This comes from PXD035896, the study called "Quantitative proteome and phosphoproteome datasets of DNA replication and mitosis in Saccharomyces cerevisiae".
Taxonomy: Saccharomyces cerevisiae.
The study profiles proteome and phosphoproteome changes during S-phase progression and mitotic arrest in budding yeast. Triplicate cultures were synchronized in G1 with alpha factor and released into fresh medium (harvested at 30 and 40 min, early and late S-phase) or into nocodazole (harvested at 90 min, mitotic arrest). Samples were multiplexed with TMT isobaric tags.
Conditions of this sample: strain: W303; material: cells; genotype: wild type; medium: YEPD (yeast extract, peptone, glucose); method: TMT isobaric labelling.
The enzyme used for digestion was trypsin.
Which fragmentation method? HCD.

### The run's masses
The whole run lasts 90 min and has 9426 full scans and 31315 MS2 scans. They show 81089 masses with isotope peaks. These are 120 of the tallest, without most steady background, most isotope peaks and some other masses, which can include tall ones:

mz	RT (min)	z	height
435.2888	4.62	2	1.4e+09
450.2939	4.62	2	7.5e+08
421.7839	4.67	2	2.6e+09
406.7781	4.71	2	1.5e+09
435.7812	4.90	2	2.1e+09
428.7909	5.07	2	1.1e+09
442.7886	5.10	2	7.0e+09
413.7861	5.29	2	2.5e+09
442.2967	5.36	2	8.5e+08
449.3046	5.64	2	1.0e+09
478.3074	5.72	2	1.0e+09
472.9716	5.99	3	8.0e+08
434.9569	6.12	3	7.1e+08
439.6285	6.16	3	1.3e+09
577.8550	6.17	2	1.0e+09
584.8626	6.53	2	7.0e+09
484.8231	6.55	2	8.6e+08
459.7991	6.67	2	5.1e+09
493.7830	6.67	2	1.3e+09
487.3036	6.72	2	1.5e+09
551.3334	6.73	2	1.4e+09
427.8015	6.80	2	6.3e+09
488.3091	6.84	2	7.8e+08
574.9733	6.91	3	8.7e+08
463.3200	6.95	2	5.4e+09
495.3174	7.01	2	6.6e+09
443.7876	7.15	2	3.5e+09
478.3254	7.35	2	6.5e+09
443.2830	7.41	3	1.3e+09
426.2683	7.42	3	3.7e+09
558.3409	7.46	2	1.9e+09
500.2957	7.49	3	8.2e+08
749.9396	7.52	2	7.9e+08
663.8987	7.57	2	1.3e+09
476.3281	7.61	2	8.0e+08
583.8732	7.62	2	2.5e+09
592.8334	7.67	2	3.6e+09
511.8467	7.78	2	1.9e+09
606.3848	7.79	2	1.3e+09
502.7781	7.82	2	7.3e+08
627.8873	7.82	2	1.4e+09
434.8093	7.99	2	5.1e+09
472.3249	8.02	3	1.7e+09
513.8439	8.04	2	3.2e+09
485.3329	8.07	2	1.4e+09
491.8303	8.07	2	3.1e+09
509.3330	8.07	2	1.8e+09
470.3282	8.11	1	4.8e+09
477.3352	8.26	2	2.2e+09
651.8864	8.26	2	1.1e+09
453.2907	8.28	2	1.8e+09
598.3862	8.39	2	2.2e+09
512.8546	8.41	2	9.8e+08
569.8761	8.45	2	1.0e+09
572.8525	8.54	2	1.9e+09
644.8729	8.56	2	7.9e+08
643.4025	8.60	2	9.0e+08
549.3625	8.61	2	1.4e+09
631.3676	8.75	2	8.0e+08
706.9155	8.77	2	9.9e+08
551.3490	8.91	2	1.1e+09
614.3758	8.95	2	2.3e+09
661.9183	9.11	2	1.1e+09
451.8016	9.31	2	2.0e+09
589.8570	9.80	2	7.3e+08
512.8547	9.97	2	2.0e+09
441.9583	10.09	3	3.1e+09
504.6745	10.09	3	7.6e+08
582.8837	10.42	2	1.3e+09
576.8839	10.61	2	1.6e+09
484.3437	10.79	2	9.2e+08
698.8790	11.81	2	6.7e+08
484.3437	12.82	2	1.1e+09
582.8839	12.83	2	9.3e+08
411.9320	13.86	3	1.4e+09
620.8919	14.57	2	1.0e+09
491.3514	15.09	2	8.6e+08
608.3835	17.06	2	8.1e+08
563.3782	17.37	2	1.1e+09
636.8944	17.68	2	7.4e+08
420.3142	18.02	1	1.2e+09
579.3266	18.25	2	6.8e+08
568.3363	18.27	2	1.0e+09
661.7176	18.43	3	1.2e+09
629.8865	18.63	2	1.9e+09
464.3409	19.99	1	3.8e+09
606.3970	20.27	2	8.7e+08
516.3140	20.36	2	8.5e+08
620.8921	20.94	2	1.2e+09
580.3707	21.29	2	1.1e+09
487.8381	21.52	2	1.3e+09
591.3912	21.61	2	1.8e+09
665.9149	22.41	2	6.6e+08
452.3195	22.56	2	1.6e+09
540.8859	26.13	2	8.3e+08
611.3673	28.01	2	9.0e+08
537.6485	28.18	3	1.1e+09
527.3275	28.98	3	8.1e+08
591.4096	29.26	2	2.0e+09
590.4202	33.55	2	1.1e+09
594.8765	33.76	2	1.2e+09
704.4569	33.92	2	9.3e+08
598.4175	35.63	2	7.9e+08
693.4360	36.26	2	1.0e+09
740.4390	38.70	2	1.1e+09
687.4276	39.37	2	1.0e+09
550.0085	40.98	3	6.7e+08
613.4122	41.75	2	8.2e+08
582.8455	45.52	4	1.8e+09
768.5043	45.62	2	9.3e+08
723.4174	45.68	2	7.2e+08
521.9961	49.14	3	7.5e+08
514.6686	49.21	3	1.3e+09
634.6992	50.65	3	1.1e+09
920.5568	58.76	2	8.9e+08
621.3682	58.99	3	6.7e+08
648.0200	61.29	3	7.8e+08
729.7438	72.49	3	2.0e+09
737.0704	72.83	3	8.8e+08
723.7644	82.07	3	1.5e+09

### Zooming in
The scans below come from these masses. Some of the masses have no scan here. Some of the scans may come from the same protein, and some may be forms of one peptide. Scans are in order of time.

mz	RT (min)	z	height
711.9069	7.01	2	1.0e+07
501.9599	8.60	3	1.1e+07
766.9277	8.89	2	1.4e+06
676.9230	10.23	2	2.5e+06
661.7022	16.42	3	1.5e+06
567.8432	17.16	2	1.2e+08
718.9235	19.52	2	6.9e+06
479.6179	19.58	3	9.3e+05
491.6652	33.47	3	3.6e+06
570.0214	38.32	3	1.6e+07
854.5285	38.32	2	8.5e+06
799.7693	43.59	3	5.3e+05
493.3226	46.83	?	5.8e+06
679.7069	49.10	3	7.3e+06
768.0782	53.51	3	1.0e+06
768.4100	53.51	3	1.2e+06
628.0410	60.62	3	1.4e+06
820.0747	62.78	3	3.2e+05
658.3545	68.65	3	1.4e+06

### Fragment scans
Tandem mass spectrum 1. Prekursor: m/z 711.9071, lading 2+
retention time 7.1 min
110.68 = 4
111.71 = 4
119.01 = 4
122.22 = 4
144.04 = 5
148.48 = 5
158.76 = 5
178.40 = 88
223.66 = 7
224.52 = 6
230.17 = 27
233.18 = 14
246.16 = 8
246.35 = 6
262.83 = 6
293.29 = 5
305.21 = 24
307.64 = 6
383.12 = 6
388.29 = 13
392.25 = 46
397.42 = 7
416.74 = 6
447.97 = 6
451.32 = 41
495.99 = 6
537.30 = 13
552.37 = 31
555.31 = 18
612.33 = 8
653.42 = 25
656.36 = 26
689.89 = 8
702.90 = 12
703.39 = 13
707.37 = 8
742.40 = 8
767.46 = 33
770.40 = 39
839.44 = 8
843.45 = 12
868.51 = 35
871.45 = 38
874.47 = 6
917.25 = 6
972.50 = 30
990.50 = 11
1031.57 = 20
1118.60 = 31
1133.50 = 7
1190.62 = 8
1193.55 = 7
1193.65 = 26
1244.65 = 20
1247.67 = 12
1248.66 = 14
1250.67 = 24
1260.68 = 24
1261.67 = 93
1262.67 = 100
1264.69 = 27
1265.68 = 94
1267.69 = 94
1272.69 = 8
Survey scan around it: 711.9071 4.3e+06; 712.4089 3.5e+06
Best candidate: [+304.2071]-SYTNTTK[+304.2071], almost certain
Source protein: Transposon Ty1-ER1 Gag-Pol polyprotein (TY1B-ER1, Q03612) (or a close relative)
Peak labels:
392.25 → b1
451.32 → y1
770.40 → b4
871.45 → b5
868.51 → y5
767.46 → y4
552.37 → y2
972.50 → b6
656.36 → b3
653.42 → y3
305.21 → intact tag
1031.57 → y6
555.31 → b2
537.30 → b2-H2O
703.39 → prec-NH3++
843.45 → a5
702.90 → prec-H2O++
742.40 → a4

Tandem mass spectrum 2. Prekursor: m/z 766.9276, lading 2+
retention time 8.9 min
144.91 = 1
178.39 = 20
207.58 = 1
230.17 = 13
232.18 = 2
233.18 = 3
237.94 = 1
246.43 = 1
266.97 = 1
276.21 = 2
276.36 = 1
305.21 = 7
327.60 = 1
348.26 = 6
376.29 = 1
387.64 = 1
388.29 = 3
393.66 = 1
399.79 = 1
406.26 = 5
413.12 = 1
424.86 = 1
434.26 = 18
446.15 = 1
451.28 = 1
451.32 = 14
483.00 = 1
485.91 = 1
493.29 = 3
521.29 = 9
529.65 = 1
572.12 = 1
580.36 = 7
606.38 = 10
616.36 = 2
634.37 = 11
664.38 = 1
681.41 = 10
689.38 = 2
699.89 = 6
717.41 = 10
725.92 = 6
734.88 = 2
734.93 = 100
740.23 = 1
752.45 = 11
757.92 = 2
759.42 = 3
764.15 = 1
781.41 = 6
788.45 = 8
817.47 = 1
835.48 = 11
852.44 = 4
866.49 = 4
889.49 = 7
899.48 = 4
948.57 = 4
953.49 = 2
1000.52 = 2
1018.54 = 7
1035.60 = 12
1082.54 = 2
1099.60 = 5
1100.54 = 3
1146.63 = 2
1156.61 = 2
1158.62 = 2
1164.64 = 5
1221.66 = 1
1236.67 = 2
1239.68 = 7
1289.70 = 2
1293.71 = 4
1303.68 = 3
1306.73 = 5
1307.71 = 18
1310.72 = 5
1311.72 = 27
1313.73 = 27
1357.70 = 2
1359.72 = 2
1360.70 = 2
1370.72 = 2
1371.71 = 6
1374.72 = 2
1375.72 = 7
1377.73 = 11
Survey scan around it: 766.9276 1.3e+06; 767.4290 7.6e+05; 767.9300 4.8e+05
Best candidate: [+304.2071]-ESLM[+15.9949]ATEK[+304.2071], almost certain
Source protein: Cytochrome c oxidase subunit 13, mitochondrial (COX13, P32799)
Peak labels:
734.93 → prec-CH4SO++
434.26 → b1
451.32 → y1
1035.60 → y7-CH4SO
634.37 → b3
835.48 → y5-CH4SO
752.45 → y4
606.38 → a3
681.41 → y3
717.41 → b4-CH4SO
521.29 → b2
788.45 → b5-CH4SO
889.49 → b6-CH4SO
1018.54 → b7-CH4SO
580.36 → y2
305.21 → intact tag
781.41 → b4
406.26 → a1
1099.60 → y7
852.44 → b5
899.48 → y5
948.57 → y6-CH4SO
493.29 → a2
953.49 → b6
1082.54 → b7
757.92 → prec-H2O++
616.36 → b3-H2O
664.38 → y3-NH3

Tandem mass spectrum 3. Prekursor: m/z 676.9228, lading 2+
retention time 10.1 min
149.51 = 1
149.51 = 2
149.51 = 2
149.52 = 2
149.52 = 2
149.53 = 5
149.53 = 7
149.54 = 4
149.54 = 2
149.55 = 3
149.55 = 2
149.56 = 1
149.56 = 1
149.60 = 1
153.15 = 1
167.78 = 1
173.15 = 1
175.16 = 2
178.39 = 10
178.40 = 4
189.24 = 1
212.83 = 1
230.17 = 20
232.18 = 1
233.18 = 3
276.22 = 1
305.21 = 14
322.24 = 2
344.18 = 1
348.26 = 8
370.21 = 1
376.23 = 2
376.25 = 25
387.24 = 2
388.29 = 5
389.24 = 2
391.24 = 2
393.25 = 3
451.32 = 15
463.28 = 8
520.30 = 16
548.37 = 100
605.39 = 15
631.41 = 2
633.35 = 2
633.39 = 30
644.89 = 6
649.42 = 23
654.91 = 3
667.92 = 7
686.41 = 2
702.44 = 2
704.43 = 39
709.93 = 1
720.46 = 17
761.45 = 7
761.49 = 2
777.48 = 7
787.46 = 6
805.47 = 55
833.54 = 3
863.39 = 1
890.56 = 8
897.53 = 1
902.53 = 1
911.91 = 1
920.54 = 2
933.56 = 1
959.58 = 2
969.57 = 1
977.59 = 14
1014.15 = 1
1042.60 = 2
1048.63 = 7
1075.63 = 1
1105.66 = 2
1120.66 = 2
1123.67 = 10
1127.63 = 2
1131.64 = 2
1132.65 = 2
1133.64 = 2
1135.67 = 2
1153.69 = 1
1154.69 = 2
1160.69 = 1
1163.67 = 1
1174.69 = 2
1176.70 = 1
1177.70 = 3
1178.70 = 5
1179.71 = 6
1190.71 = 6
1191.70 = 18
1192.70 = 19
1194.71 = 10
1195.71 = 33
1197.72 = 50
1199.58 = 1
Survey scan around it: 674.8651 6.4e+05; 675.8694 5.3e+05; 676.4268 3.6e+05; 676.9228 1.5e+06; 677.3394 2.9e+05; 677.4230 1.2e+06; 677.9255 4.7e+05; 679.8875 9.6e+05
Best candidate: [+304.2071]-ASGIATPK[+304.2071], almost certain
Source protein: 5-aminolevulinate synthase, mitochondrial (HEM1, P09950)
Peak labels:
548.37 → y2
805.47 → b6
704.43 → b5
633.39 → b4
376.25 → b1
649.42 → y3
720.46 → y4
520.30 → b3
451.32 → y1
605.39 → a4
305.21 → intact tag
977.59 → y7
463.28 → b2
348.26 → a1
890.56 → y6
667.92 → prec-H2O++
777.48 → a6
787.46 → b6-H2O
833.54 → y5
702.44 → y4-H2O
959.58 → y7-H2O
631.41 → y3-H2O
686.41 → b5-H2O
902.53 → b7

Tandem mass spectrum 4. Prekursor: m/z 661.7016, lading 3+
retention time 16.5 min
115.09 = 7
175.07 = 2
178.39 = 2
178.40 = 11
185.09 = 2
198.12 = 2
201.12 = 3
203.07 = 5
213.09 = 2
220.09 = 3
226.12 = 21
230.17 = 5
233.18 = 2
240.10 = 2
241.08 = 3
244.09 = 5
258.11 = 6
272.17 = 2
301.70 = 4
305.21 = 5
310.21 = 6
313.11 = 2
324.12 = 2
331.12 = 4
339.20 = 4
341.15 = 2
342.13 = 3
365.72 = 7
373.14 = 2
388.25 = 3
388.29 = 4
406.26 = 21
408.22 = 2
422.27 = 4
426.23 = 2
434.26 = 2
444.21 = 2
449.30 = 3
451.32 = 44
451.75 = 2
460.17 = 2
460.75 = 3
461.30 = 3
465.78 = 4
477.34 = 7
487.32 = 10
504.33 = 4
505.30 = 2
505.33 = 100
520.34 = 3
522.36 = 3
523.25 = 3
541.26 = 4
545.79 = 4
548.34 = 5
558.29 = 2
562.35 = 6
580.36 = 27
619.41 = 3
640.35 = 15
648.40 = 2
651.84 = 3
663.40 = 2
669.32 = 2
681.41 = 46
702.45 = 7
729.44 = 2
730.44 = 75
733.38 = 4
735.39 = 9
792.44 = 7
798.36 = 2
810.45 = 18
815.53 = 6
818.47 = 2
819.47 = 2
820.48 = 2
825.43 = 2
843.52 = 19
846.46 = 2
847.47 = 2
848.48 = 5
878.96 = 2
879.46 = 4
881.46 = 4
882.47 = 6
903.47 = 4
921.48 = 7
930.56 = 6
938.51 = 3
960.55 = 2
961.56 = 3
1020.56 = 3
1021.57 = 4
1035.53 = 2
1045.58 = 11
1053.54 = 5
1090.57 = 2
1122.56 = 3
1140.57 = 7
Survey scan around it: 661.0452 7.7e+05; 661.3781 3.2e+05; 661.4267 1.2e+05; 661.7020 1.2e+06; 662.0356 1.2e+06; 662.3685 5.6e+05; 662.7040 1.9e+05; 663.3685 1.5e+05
Best candidate: [+304.2071]-TVPQISDQETEK[+304.2071], almost certain
Source protein: Transposon Ty1-ER1 Gag-Pol polyprotein (TY1B-ER1, Q03612) (or a close relative)
Peak labels:
505.33 → b2
730.44 → b4
681.41 → y3
451.32 → y1
580.36 → y2
406.26 → b1
226.12 → PQ internal
843.52 → b5
810.45 → y4
1045.58 → b7
487.32 → b2-H2O
1140.57 → y7
477.34 → a2
921.48 → y5-NH3
702.45 → a4
792.44 → y4-H2O
930.56 → b6
815.53 → a5
258.11 → QE internal
562.35 → y2-H2O
244.09 → DQ internal
203.07 → SD internal
1053.54 → y6
305.21 → intact tag
331.12 → SDQ internal
541.26 → PQISD internal
339.20 → PQI internal
460.75 → y5-H2O++
1122.56 → y7-H2O
938.51 → y5
201.12 → IS internal
426.23 → PQIS internal
198.12 → PQ-CO internal
444.21 → QISD internal
663.40 → y3-H2O
460.17 → SDQE internal
669.32 → PQISDQ internal
373.14 → DQE internal
1035.53 → y6-H2O
240.10 → QE-H2O internal
313.11 → SDQ-H2O internal
175.07 → SD-CO internal

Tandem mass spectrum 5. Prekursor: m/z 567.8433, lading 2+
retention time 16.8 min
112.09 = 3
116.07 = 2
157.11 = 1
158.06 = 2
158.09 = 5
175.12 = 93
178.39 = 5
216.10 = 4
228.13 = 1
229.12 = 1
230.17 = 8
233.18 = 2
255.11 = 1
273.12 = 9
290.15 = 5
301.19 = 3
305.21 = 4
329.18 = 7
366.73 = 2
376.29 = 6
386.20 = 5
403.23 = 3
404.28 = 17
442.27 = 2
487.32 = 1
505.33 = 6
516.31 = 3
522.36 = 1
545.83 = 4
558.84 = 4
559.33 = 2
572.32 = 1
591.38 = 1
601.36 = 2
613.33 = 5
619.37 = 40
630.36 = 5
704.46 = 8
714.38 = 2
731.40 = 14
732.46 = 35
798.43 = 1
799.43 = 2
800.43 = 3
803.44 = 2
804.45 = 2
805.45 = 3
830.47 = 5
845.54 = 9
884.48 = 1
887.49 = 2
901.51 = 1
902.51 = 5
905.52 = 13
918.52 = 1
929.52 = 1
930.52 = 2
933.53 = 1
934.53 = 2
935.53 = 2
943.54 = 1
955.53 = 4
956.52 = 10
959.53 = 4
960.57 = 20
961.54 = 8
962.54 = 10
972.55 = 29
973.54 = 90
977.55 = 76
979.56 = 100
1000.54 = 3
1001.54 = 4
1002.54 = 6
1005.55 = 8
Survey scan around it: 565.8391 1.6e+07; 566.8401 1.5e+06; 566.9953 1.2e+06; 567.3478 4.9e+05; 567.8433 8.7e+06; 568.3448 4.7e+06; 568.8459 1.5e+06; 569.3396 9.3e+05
Best candidate: [+304.2071]-VTNIIDR, about even; or [+304.2071]-VTNILDR, about even
These differ only by I and L, which have the same mass.
Source protein: Transposon Ty1-ER1 Gag-Pol polyprotein (TY1B-ER1, Q03612) (or a close relative)
Peak labels, assuming the first:
175.12 → y1
619.37 → b3
732.46 → b4
960.57 → b6
404.28 → b1
731.40 → y6
273.12 → y2-NH3
845.54 → b5
704.46 → a4
329.18 → TNI internal
376.29 → a1
505.33 → b2
158.09 → y1-NH3
386.20 → y3-NH3
290.15 → y2
630.36 → y5
613.33 → y5-NH3
305.21 → intact tag
558.84 → prec-H2O++
403.23 → y3
516.31 → y4
112.09 → imm. R-NH3
714.38 → y6-NH3
559.33 → prec-NH3++
442.27 → TNII internal
601.36 → b3-H2O
487.32 → b2-H2O
157.11 → y1-H2O
591.38 → a3
943.54 → b6-NH3

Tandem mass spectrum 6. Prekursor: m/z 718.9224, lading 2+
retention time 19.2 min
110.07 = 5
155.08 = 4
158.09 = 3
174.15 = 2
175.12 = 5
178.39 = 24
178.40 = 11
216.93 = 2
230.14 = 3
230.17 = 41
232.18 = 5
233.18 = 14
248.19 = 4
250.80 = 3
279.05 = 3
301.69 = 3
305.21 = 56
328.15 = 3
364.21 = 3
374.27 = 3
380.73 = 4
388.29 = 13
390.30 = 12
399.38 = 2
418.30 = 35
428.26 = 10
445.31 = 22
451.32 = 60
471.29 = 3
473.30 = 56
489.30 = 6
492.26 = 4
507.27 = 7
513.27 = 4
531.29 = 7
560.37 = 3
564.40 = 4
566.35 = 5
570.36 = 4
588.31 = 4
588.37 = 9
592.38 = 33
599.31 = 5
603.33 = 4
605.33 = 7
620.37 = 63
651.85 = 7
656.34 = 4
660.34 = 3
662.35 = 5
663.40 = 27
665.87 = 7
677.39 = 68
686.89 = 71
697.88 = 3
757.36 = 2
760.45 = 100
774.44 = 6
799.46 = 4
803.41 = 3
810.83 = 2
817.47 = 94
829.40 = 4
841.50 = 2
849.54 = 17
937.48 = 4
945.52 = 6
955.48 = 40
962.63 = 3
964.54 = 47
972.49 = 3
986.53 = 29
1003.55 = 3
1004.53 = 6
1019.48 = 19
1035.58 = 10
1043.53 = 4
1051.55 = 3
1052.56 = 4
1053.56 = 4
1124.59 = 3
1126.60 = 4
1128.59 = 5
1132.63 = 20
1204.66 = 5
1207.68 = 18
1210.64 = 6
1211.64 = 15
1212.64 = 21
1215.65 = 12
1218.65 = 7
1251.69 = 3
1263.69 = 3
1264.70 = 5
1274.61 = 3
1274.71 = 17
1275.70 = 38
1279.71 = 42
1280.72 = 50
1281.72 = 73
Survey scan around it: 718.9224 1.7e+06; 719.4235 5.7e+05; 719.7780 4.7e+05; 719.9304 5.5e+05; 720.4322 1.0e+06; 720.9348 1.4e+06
Best candidate: [+304.2071]-PAFGPPDK[+304.2071], almost certain
Source protein: Cytochrome c oxidase subunit 13, mitochondrial (COX13, P32799)
Peak labels:
760.45 → y4
817.47 → y5
677.39 → b4
620.37 → b3
451.32 → y1
473.30 → b2
305.21 → intact tag
964.54 → y6
592.38 → a3
986.53 → b7
663.40 → y3
445.31 → a2
1035.58 → y7
774.44 → b5
566.35 → y2
799.46 → y5-H2O
380.73 → y4++
155.08 → GP internal
374.27 → a1

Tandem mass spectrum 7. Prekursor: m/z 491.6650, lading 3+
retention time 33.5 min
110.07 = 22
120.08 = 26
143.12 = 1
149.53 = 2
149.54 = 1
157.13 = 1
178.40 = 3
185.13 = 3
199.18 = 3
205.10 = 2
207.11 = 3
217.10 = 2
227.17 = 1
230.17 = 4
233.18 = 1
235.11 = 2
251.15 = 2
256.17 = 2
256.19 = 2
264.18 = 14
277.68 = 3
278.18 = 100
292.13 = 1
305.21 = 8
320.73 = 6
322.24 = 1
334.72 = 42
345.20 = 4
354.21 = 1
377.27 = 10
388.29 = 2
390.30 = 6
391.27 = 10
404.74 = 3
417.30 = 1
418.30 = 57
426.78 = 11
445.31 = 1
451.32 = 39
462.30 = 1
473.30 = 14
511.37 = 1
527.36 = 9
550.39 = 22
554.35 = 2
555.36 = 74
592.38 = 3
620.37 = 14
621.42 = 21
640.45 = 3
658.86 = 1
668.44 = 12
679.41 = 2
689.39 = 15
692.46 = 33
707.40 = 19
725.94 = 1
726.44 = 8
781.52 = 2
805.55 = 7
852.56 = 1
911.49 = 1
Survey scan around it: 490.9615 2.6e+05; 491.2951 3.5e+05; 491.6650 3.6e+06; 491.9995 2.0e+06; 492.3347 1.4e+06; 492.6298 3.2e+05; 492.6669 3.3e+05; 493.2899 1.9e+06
Best candidate: [+304.2071]-IHLIAAVK[+304.2071], almost certain
Source protein: Transposon Ty1-ER1 Gag-Pol polyprotein (TY1B-ER1, Q03612) (or a close relative)
Peak labels:
278.18 → b2++
555.36 → b2
418.30 → b1
334.72 → b3++
451.32 → y1
692.46 → y4
110.07 → imm. H
550.39 → y2
621.42 → y3
668.44 → b3
426.78 → b5++
391.27 → b4++
527.36 → a2
305.21 → intact tag
805.55 → y5
390.30 → a1
199.18 → LI-CO internal
640.45 → a3
185.13 → IA internal
256.17 → IAA internal
781.52 → b4
251.15 → HL internal
852.56 → b5
462.30 → b6++
227.17 → LI internal
157.13 → IA-CO internal

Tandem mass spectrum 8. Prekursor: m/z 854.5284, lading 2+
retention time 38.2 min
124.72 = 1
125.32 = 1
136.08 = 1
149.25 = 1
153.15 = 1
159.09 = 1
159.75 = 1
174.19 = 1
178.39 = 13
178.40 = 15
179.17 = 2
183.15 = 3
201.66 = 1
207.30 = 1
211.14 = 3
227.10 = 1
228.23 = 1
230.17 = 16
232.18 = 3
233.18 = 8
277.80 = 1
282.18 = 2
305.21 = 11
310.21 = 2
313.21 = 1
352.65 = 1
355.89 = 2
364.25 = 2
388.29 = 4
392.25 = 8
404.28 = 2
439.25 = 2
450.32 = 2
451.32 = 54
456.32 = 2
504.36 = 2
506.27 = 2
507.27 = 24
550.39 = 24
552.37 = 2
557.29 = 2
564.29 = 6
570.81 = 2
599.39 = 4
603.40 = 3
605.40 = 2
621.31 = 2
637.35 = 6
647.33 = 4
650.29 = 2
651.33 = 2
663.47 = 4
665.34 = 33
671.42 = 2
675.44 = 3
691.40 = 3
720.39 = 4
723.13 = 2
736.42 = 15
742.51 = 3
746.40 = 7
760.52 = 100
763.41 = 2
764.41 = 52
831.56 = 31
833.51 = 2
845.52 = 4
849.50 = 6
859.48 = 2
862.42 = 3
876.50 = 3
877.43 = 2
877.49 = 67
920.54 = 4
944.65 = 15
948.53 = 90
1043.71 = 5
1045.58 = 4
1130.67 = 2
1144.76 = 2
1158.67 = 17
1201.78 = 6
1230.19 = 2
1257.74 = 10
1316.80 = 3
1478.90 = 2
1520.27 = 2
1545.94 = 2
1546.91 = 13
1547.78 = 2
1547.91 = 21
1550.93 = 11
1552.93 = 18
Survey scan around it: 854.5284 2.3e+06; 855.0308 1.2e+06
Best candidate: [+304.2071]-SDGTVLAPIVK[+304.2071], almost certain
Source protein: Transposon Ty1-ER1 Gag-Pol polyprotein (TY1B-ER1, Q03612) (or a close relative)
Peak labels:
760.52 → y4
948.53 → b7
877.49 → b6
451.32 → y1
764.41 → b5
665.34 → b4
831.56 → y5
550.39 → y2
507.27 → b2
1158.67 → b9
944.65 → y6
736.42 → a5
305.21 → intact tag
1257.74 → b10
392.25 → b1
746.40 → b5-H2O
849.50 → a6
1201.78 → y9
637.35 → a4
564.29 → b3
1043.71 → y7
845.52 → prec-H2O++
647.33 → b4-H2O
663.47 → y3
1045.58 → b8
920.54 → a7
1316.80 → y10
211.14 → PI internal
742.51 → y4-H2O
183.15 → PI-CO internal
1130.67 → a9
859.48 → b6-H2O
1144.76 → y8
364.25 → a1
310.21 → PIV internal
282.18 → LAP internal

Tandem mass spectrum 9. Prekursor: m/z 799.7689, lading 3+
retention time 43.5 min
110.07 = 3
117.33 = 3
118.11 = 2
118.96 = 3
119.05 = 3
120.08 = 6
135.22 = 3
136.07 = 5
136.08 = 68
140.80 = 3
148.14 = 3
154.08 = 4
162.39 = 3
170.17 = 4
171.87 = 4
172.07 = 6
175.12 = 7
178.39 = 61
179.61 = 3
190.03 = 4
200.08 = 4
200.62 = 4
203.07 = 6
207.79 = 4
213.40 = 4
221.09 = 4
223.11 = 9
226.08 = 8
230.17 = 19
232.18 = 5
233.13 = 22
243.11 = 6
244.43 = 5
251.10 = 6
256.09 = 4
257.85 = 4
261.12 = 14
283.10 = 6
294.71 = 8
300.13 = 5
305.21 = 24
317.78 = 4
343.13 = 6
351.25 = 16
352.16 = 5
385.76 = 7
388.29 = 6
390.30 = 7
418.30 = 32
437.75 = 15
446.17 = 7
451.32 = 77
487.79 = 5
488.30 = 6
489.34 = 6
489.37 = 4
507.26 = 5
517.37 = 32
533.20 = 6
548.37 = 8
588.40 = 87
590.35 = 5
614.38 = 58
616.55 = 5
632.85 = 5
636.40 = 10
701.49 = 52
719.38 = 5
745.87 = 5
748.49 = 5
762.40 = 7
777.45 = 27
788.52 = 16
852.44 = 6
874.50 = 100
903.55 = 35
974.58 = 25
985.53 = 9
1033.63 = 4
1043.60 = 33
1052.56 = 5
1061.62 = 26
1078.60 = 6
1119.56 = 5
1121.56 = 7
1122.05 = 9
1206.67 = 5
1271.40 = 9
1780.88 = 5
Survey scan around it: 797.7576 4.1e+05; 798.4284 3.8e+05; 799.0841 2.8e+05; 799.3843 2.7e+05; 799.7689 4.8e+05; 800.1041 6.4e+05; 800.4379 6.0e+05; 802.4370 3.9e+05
Best candidate: [+304.2071]-LVAISDASYGNQPYYK[+304.2071], about even; or [+304.2071]-IVAISDASYGNQPYYK[+304.2071], about even
These differ only by I and L, which have the same mass.
Source protein: Transposon Ty1-ER1 Gag-Pol polyprotein (TY1B-ER1, Q03612) (or a close relative)
Peak labels, assuming the first:
874.50 → y4
588.40 → b3
451.32 → y1
136.08 → imm. Y
614.38 → y2
701.49 → b4
903.55 → b6
1043.60 → b8-H2O
517.37 → b2
418.30 → b1
777.45 → y3
1061.62 → b8
974.58 → b7
305.21 → intact tag
233.13 → PY-CO internal
788.52 → b5
437.75 → y4++
261.12 → PY internal
985.53 → y5-NH3
223.11 → SY-CO internal
390.30 → a1
203.07 → SD internal
172.07 → GN internal
243.11 → NQ internal
251.10 → SY internal
1206.67 → b9-H2O
300.13 → GNQ internal
1033.63 → a8
489.37 → a2
221.09 → YG internal

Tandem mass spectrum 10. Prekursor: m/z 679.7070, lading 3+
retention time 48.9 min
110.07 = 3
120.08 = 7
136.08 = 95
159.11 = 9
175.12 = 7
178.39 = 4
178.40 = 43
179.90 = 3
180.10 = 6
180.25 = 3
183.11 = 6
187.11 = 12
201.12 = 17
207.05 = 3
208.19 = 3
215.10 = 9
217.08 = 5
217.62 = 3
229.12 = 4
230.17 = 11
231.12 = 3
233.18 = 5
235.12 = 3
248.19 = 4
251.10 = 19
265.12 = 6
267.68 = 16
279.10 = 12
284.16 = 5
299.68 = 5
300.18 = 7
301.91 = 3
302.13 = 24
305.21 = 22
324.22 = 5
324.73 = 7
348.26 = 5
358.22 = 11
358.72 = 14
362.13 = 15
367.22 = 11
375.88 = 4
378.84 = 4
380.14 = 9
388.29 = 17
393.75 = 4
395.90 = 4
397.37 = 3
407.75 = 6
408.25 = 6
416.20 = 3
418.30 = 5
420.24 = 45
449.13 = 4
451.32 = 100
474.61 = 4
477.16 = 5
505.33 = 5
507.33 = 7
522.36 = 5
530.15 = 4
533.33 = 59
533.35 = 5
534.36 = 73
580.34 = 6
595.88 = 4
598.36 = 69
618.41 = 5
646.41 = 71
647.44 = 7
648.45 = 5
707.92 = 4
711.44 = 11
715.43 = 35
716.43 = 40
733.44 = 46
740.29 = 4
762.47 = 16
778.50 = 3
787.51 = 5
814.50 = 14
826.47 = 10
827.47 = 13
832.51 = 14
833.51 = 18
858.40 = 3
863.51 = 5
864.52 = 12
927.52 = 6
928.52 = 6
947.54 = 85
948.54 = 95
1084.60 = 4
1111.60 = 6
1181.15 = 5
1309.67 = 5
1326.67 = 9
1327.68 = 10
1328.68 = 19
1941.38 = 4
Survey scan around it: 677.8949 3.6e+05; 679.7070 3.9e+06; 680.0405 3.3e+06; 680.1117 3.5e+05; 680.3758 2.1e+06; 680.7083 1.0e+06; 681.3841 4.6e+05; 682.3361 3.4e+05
Best candidate: [+304.2071]-DILSVDYTDIM[+15.9949]K[+304.2071], almost certain
Source protein: Transposon Ty1-ER1 Gag-Pol polyprotein (TY1B-ER1, Q03612) (or a close relative)
Peak labels:
451.32 → y1
136.08 → imm. Y
948.54 → b6 13C
947.54 → b6
534.36 → y2-CH4SO
646.41 → b3
598.36 → y2
533.33 → b2
733.44 → b4
420.24 → b1
715.43 → b4-H2O
302.13 → SVD internal
305.21 → intact tag
251.10 → DY-CO internal
201.12 → LS internal
762.47 → y4-CH4SO
267.68 → y2-CH4SO++
362.13 → DYT-H2O internal
832.51 → b5
814.50 → b5-H2O
187.11 → SV internal
279.10 → DY internal
711.44 → y3
826.47 → y4
1327.68 → b9 13C
380.14 → DYT internal
159.11 → SV-CO internal
215.10 → VD internal
1326.67 → b9
647.44 → y3-CH4SO
928.52 → y5 13C
580.34 → y2-H2O
265.12 → YT internal
927.52 → y5
183.11 → LS-H2O internal
618.41 → a3
217.08 → TD internal
863.51 → y5-CH4SO
299.68 → y2++
505.33 → a2
229.12 → DI internal

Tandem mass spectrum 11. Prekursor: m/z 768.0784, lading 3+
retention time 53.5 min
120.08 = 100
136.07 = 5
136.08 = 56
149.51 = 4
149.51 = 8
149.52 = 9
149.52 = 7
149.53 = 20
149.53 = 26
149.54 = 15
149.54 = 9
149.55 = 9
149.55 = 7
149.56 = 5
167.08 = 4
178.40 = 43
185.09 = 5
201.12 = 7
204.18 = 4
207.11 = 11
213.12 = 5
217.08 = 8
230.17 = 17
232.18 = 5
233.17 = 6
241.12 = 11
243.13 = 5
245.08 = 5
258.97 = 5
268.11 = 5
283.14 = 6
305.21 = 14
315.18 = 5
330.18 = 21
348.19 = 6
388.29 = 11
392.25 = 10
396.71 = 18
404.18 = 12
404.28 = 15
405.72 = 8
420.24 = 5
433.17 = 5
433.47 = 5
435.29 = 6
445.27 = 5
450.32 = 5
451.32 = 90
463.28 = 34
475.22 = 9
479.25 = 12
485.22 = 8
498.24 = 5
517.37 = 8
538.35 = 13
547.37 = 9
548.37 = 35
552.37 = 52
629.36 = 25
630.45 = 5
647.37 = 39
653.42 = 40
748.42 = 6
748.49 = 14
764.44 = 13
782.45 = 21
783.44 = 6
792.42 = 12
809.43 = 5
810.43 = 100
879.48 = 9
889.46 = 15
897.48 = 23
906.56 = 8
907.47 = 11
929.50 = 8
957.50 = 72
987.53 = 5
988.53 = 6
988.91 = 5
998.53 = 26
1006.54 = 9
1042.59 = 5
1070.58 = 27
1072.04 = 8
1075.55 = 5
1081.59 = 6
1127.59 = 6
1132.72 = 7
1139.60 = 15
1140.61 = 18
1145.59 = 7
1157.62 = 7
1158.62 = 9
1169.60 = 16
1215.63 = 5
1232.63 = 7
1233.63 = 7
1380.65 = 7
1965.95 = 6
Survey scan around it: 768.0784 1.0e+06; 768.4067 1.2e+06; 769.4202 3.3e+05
Best candidate: [+304.2071]-SAPSYFISFTDETTK[+304.2071], almost certain
Source protein: Transposon Ty1-ER1 Gag-Pol polyprotein (TY1B-ER1, Q03612) (or a close relative)
Peak labels:
810.43 → b5
120.08 → imm. F
451.32 → y1
957.50 → b6
136.08 → imm. Y
552.37 → y2
653.42 → y3
647.37 → b4
463.28 → b2
1070.58 → b7
998.53 → y6
629.36 → b4-H2O
897.48 → y5
782.45 → y4
330.18 → FIS-H2O internal
1140.61 → b8-H2O 13C
1139.60 → b8-H2O
305.21 → intact tag
764.44 → y4-H2O
792.42 → b5-H2O
392.25 → b1
879.48 → y5-H2O
1158.62 → b8 13C
929.50 → a6
217.08 → TD internal
1233.63 → y8 13C
1232.63 → y8
1145.59 → y7
1157.62 → b8
201.12 → IS internal
1127.59 → y7-H2O
348.19 → FIS internal
435.29 → a2
185.09 → PS internal
445.27 → b2-H2O
1042.59 → a7
245.08 → DE internal
167.08 → PS-H2O internal

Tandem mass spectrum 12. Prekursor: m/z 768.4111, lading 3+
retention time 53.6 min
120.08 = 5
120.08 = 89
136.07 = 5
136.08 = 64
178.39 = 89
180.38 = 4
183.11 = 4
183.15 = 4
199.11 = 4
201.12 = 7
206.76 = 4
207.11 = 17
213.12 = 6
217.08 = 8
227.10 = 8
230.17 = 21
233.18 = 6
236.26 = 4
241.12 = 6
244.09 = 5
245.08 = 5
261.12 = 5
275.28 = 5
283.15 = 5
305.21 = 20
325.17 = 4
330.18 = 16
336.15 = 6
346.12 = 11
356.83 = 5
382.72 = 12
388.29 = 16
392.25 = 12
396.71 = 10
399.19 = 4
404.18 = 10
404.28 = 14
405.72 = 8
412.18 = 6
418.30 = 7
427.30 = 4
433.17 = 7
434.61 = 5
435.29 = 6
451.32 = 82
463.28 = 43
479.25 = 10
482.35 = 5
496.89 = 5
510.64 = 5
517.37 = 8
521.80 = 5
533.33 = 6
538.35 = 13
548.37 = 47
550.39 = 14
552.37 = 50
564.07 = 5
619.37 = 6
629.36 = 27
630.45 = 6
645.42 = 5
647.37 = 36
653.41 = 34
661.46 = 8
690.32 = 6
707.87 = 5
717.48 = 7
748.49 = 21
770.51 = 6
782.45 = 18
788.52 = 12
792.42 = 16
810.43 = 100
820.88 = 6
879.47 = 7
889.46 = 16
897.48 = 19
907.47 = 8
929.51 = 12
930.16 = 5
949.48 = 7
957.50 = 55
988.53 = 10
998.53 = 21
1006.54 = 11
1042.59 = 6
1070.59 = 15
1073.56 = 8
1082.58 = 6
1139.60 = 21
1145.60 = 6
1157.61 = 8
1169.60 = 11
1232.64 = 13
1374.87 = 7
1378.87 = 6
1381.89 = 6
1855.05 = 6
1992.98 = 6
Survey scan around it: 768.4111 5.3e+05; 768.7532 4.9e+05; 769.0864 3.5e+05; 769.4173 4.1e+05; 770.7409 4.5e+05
Best candidate: [+304.2071]-SAPSYFISFTDETTK[+304.2071] picked at isotope +1, almost certain
Source protein: Transposon Ty1-ER1 Gag-Pol polyprotein (TY1B-ER1, Q03612) (or a close relative)
Peak labels:
810.43 → b5
120.08 → imm. F
451.32 → y1
136.08 → imm. Y
957.50 → b6
552.37 → y2
463.28 → b2
647.37 → b4
653.41 → y3
629.36 → b4-H2O
998.53 → y6
1139.60 → b8-H2O
305.21 → intact tag
897.48 → y5
792.42 → b5-H2O
1070.59 → b7
1232.64 → y8
929.51 → a6
392.25 → b1
346.12 → TDE internal
1157.61 → b8
217.08 → TD internal
201.12 → IS internal
879.47 → y5-H2O
619.37 → a4
1145.60 → y7
1042.59 → a7
435.29 → a2
336.15 → SFT internal
245.08 → DE internal
183.11 → IS-H2O internal

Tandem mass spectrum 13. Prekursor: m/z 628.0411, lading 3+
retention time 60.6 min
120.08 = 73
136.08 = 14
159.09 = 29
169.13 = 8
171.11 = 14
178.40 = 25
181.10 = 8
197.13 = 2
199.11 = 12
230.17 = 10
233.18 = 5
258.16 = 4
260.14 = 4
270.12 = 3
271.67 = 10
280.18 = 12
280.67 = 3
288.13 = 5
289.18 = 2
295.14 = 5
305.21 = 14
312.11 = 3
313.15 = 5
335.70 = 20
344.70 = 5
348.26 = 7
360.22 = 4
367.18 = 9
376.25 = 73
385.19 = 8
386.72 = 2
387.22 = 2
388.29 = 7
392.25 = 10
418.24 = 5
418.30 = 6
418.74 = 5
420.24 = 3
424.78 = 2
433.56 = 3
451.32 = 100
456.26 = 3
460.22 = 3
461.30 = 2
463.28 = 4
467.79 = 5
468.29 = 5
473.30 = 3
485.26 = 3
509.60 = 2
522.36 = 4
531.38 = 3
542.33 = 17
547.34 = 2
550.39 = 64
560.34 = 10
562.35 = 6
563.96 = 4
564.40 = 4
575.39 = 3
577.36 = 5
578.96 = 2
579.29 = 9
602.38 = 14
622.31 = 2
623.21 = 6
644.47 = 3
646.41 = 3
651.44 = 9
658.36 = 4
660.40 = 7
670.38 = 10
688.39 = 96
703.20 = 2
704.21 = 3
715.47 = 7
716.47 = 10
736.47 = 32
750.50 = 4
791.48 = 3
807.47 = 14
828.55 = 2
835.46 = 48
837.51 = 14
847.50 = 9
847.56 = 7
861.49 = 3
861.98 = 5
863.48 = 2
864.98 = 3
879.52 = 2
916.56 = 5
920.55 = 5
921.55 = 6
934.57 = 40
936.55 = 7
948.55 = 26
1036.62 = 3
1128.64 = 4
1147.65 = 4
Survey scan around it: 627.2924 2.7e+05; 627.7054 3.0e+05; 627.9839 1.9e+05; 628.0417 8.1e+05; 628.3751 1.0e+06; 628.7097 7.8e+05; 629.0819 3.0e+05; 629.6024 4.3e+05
Best candidate: [+304.2071]-APSQFLPTWVK[+304.2071], almost certain
Source protein: Transposon Ty1-ER1 Gag-Pol polyprotein (TY1B-ER1, Q03612) (or a close relative)
Peak labels:
451.32 → y1
688.39 → b4
376.25 → b1
120.08 → imm. F
550.39 → y2
835.46 → b5
934.57 → y5
736.47 → y3
159.09 → imm. W
948.55 → b6
542.33 → b3-H2O
305.21 → intact tag
171.11 → PT-CO internal
837.51 → y4
807.47 → a5
199.11 → PT internal
560.34 → b3
670.38 → b4-H2O
367.18 → PTW-H2O internal
385.19 → PTW internal
181.10 → PT-H2O internal
660.40 → a4
348.26 → a1
288.13 → TW internal
920.55 → a6
468.29 → y5++ 13C
295.14 → PSQ-H2O internal
916.56 → y5-H2O
467.79 → y5++
313.15 → PSQ internal
1128.64 → b8-H2O
360.22 → y3-NH3++
260.14 → TW-CO internal
473.30 → b2
460.22 → PSQF internal
270.12 → TW-H2O internal

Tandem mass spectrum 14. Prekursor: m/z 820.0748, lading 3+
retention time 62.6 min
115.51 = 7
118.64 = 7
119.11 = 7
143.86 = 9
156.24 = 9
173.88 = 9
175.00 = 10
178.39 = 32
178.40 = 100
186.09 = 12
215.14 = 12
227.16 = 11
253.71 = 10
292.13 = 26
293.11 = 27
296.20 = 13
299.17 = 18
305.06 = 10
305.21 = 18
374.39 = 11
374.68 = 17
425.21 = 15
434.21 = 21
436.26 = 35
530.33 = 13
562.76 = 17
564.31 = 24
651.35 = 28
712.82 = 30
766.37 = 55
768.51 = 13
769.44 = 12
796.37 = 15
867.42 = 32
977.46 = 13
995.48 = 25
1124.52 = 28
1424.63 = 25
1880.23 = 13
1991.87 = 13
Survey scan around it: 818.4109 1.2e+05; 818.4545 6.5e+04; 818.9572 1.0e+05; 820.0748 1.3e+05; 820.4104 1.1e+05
Best candidate: [+304.2071]-MQSDTQEANDIVTLANLQY, highly likely
Source protein: Transposon Ty1-ER1 Gag-Pol polyprotein (TY1B-ER1, Q03612) (or a close relative)
Peak labels:
766.37 → b4
436.26 → b1
867.42 → b5
651.35 → b3
1124.52 → b7
293.11 → y2-NH3
292.13 → y2-H2O
1424.63 → b10
995.48 → b6
564.31 → b2
299.17 → LAN internal
305.21 → intact tag
977.46 → b6-H2O

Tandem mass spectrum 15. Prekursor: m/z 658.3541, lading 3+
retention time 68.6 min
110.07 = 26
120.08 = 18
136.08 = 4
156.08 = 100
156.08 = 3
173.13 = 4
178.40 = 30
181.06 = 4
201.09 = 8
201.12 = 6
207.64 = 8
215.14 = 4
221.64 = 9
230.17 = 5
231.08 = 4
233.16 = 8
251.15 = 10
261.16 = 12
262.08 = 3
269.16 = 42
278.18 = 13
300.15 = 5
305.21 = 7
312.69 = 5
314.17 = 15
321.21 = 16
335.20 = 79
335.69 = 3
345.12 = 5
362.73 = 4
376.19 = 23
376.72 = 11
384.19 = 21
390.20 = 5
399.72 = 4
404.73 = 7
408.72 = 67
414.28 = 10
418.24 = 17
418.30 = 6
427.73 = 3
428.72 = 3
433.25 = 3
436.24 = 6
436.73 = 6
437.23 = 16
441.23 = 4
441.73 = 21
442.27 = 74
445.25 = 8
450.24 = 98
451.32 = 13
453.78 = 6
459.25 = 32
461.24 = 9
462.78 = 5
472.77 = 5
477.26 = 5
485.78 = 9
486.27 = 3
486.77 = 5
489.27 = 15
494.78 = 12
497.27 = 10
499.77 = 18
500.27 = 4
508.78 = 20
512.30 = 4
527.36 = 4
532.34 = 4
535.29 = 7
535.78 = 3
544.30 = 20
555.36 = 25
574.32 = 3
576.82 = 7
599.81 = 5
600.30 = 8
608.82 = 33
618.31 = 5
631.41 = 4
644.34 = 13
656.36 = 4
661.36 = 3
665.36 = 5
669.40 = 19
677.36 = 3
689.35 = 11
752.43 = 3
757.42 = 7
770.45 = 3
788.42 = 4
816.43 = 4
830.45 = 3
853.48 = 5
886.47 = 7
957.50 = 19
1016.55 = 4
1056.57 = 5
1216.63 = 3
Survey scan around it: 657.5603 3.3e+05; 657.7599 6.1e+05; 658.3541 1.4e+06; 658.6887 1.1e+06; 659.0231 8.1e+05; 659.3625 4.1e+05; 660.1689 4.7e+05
Best candidate: [+304.2071]-HLNM[+15.9949]TVAELFLDIH, almost certain
Source protein: Transposon Ty1-ER1 Gag-Pol polyprotein (TY1B-ER1, Q03612) (or a close relative)
Peak labels:
156.08 → y1
450.24 → b5-H2O++
335.20 → b3++
442.27 → b1
408.72 → b4++
269.16 → y2
608.82 → b8++
459.25 → b5++
110.07 → imm. H
555.36 → b2
376.19 → FLD internal
384.19 → y3
508.78 → b6++
544.30 → b7++
957.50 → y8
669.40 → b3
120.08 → imm. F
499.77 → b6-H2O++
314.17 → AEL internal
489.27 → LFLD internal
278.18 → b2++
644.34 → y5
261.16 → LF internal
497.27 → y4
414.28 → a1
251.15 → y2-H2O
461.24 → AELF internal
221.64 → b1++
201.09 → AE internal
233.16 → LF-CO internal
600.30 → b8-NH3++
305.21 → intact tag
757.42 → y6
535.29 → b7-H2O++
886.47 → y7
201.12 → TV internal
300.15 → VAE internal
390.20 → ELF internal
853.48 → b5-CH4SO
665.36 → b9++
1056.57 → y9
599.81 → b8-H2O++
399.72 → b4-H2O++
500.27 → b6-NH3++
527.36 → a2
656.36 → b9-H2O++
173.13 → TV-CO internal
816.43 → b4
1016.55 → b6
535.78 → b7-NH3++
1216.63 → b8
752.43 → b4-CH4SO
262.08 → NM[+15.9949] internal

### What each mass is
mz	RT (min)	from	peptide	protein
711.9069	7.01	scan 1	[+304.2071]-SYTNTTK[+304.2071]	TY1B-ER1 (or a close relative)
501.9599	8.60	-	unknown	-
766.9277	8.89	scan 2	[+304.2071]-ESLM[+15.9949]ATEK[+304.2071]	COX13
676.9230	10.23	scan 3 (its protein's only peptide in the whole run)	[+304.2071]-ASGIATPK[+304.2071]	HEM1 (rests on one peptide)
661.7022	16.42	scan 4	[+304.2071]-TVPQISDQETEK[+304.2071]	TY1B-ER1 (or a close relative)
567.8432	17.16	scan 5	[+304.2071]-VTNIIDR (I or L uncertain)	TY1B-ER1 (or a close relative)
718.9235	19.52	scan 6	[+304.2071]-PAFGPPDK[+304.2071]	COX13
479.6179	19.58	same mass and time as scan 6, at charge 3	[+304.2071]-PAFGPPDK[+304.2071]	COX13
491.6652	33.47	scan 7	[+304.2071]-IHLIAAVK[+304.2071]	TY1B-ER1 (or a close relative)
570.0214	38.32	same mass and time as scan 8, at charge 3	[+304.2071]-SDGTVLAPIVK[+304.2071]	TY1B-ER1 (or a close relative)
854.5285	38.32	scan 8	[+304.2071]-SDGTVLAPIVK[+304.2071]	TY1B-ER1 (or a close relative)
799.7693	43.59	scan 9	[+304.2071]-LVAISDASYGNQPYYK[+304.2071] (I or L uncertain)	TY1B-ER1 (or a close relative)
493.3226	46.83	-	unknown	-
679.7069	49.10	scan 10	[+304.2071]-DILSVDYTDIM[+15.9949]K[+304.2071]	TY1B-ER1 (or a close relative)
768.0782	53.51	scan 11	[+304.2071]-SAPSYFISFTDETTK[+304.2071]	TY1B-ER1 (or a close relative)
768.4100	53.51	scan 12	[+304.2071]-SAPSYFISFTDETTK[+304.2071] picked at isotope +1	TY1B-ER1 (or a close relative)
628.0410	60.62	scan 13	[+304.2071]-APSQFLPTWVK[+304.2071]	TY1B-ER1 (or a close relative)
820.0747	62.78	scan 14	[+304.2071]-MQSDTQEANDIVTLANLQY	TY1B-ER1 (or a close relative)
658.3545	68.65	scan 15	[+304.2071]-HLNM[+15.9949]TVAELFLDIH	TY1B-ER1 (or a close relative)

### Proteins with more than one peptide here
- Scans 1, 4, 5, 7, 8, 9, 10, 11, 12, 13, 14 and 15: 11 peptides of Transposon Ty1-ER1 Gag-Pol polyprotein (TY1B-ER1, Q03612). These scans cover residues 228-250, 259-277, 290-296, 331-344, 373-379, 549-559, 682-696, 1076-1087, 1213-1220 and 1605-1620 of its 1755 residues. Each could also come from a close relative.
- Scans 2 and 6: 2 peptides of Cytochrome c oxidase subunit 13, mitochondrial (COX13, P32799). These scans cover residues 20-27 and 35-42 of its 129 residues.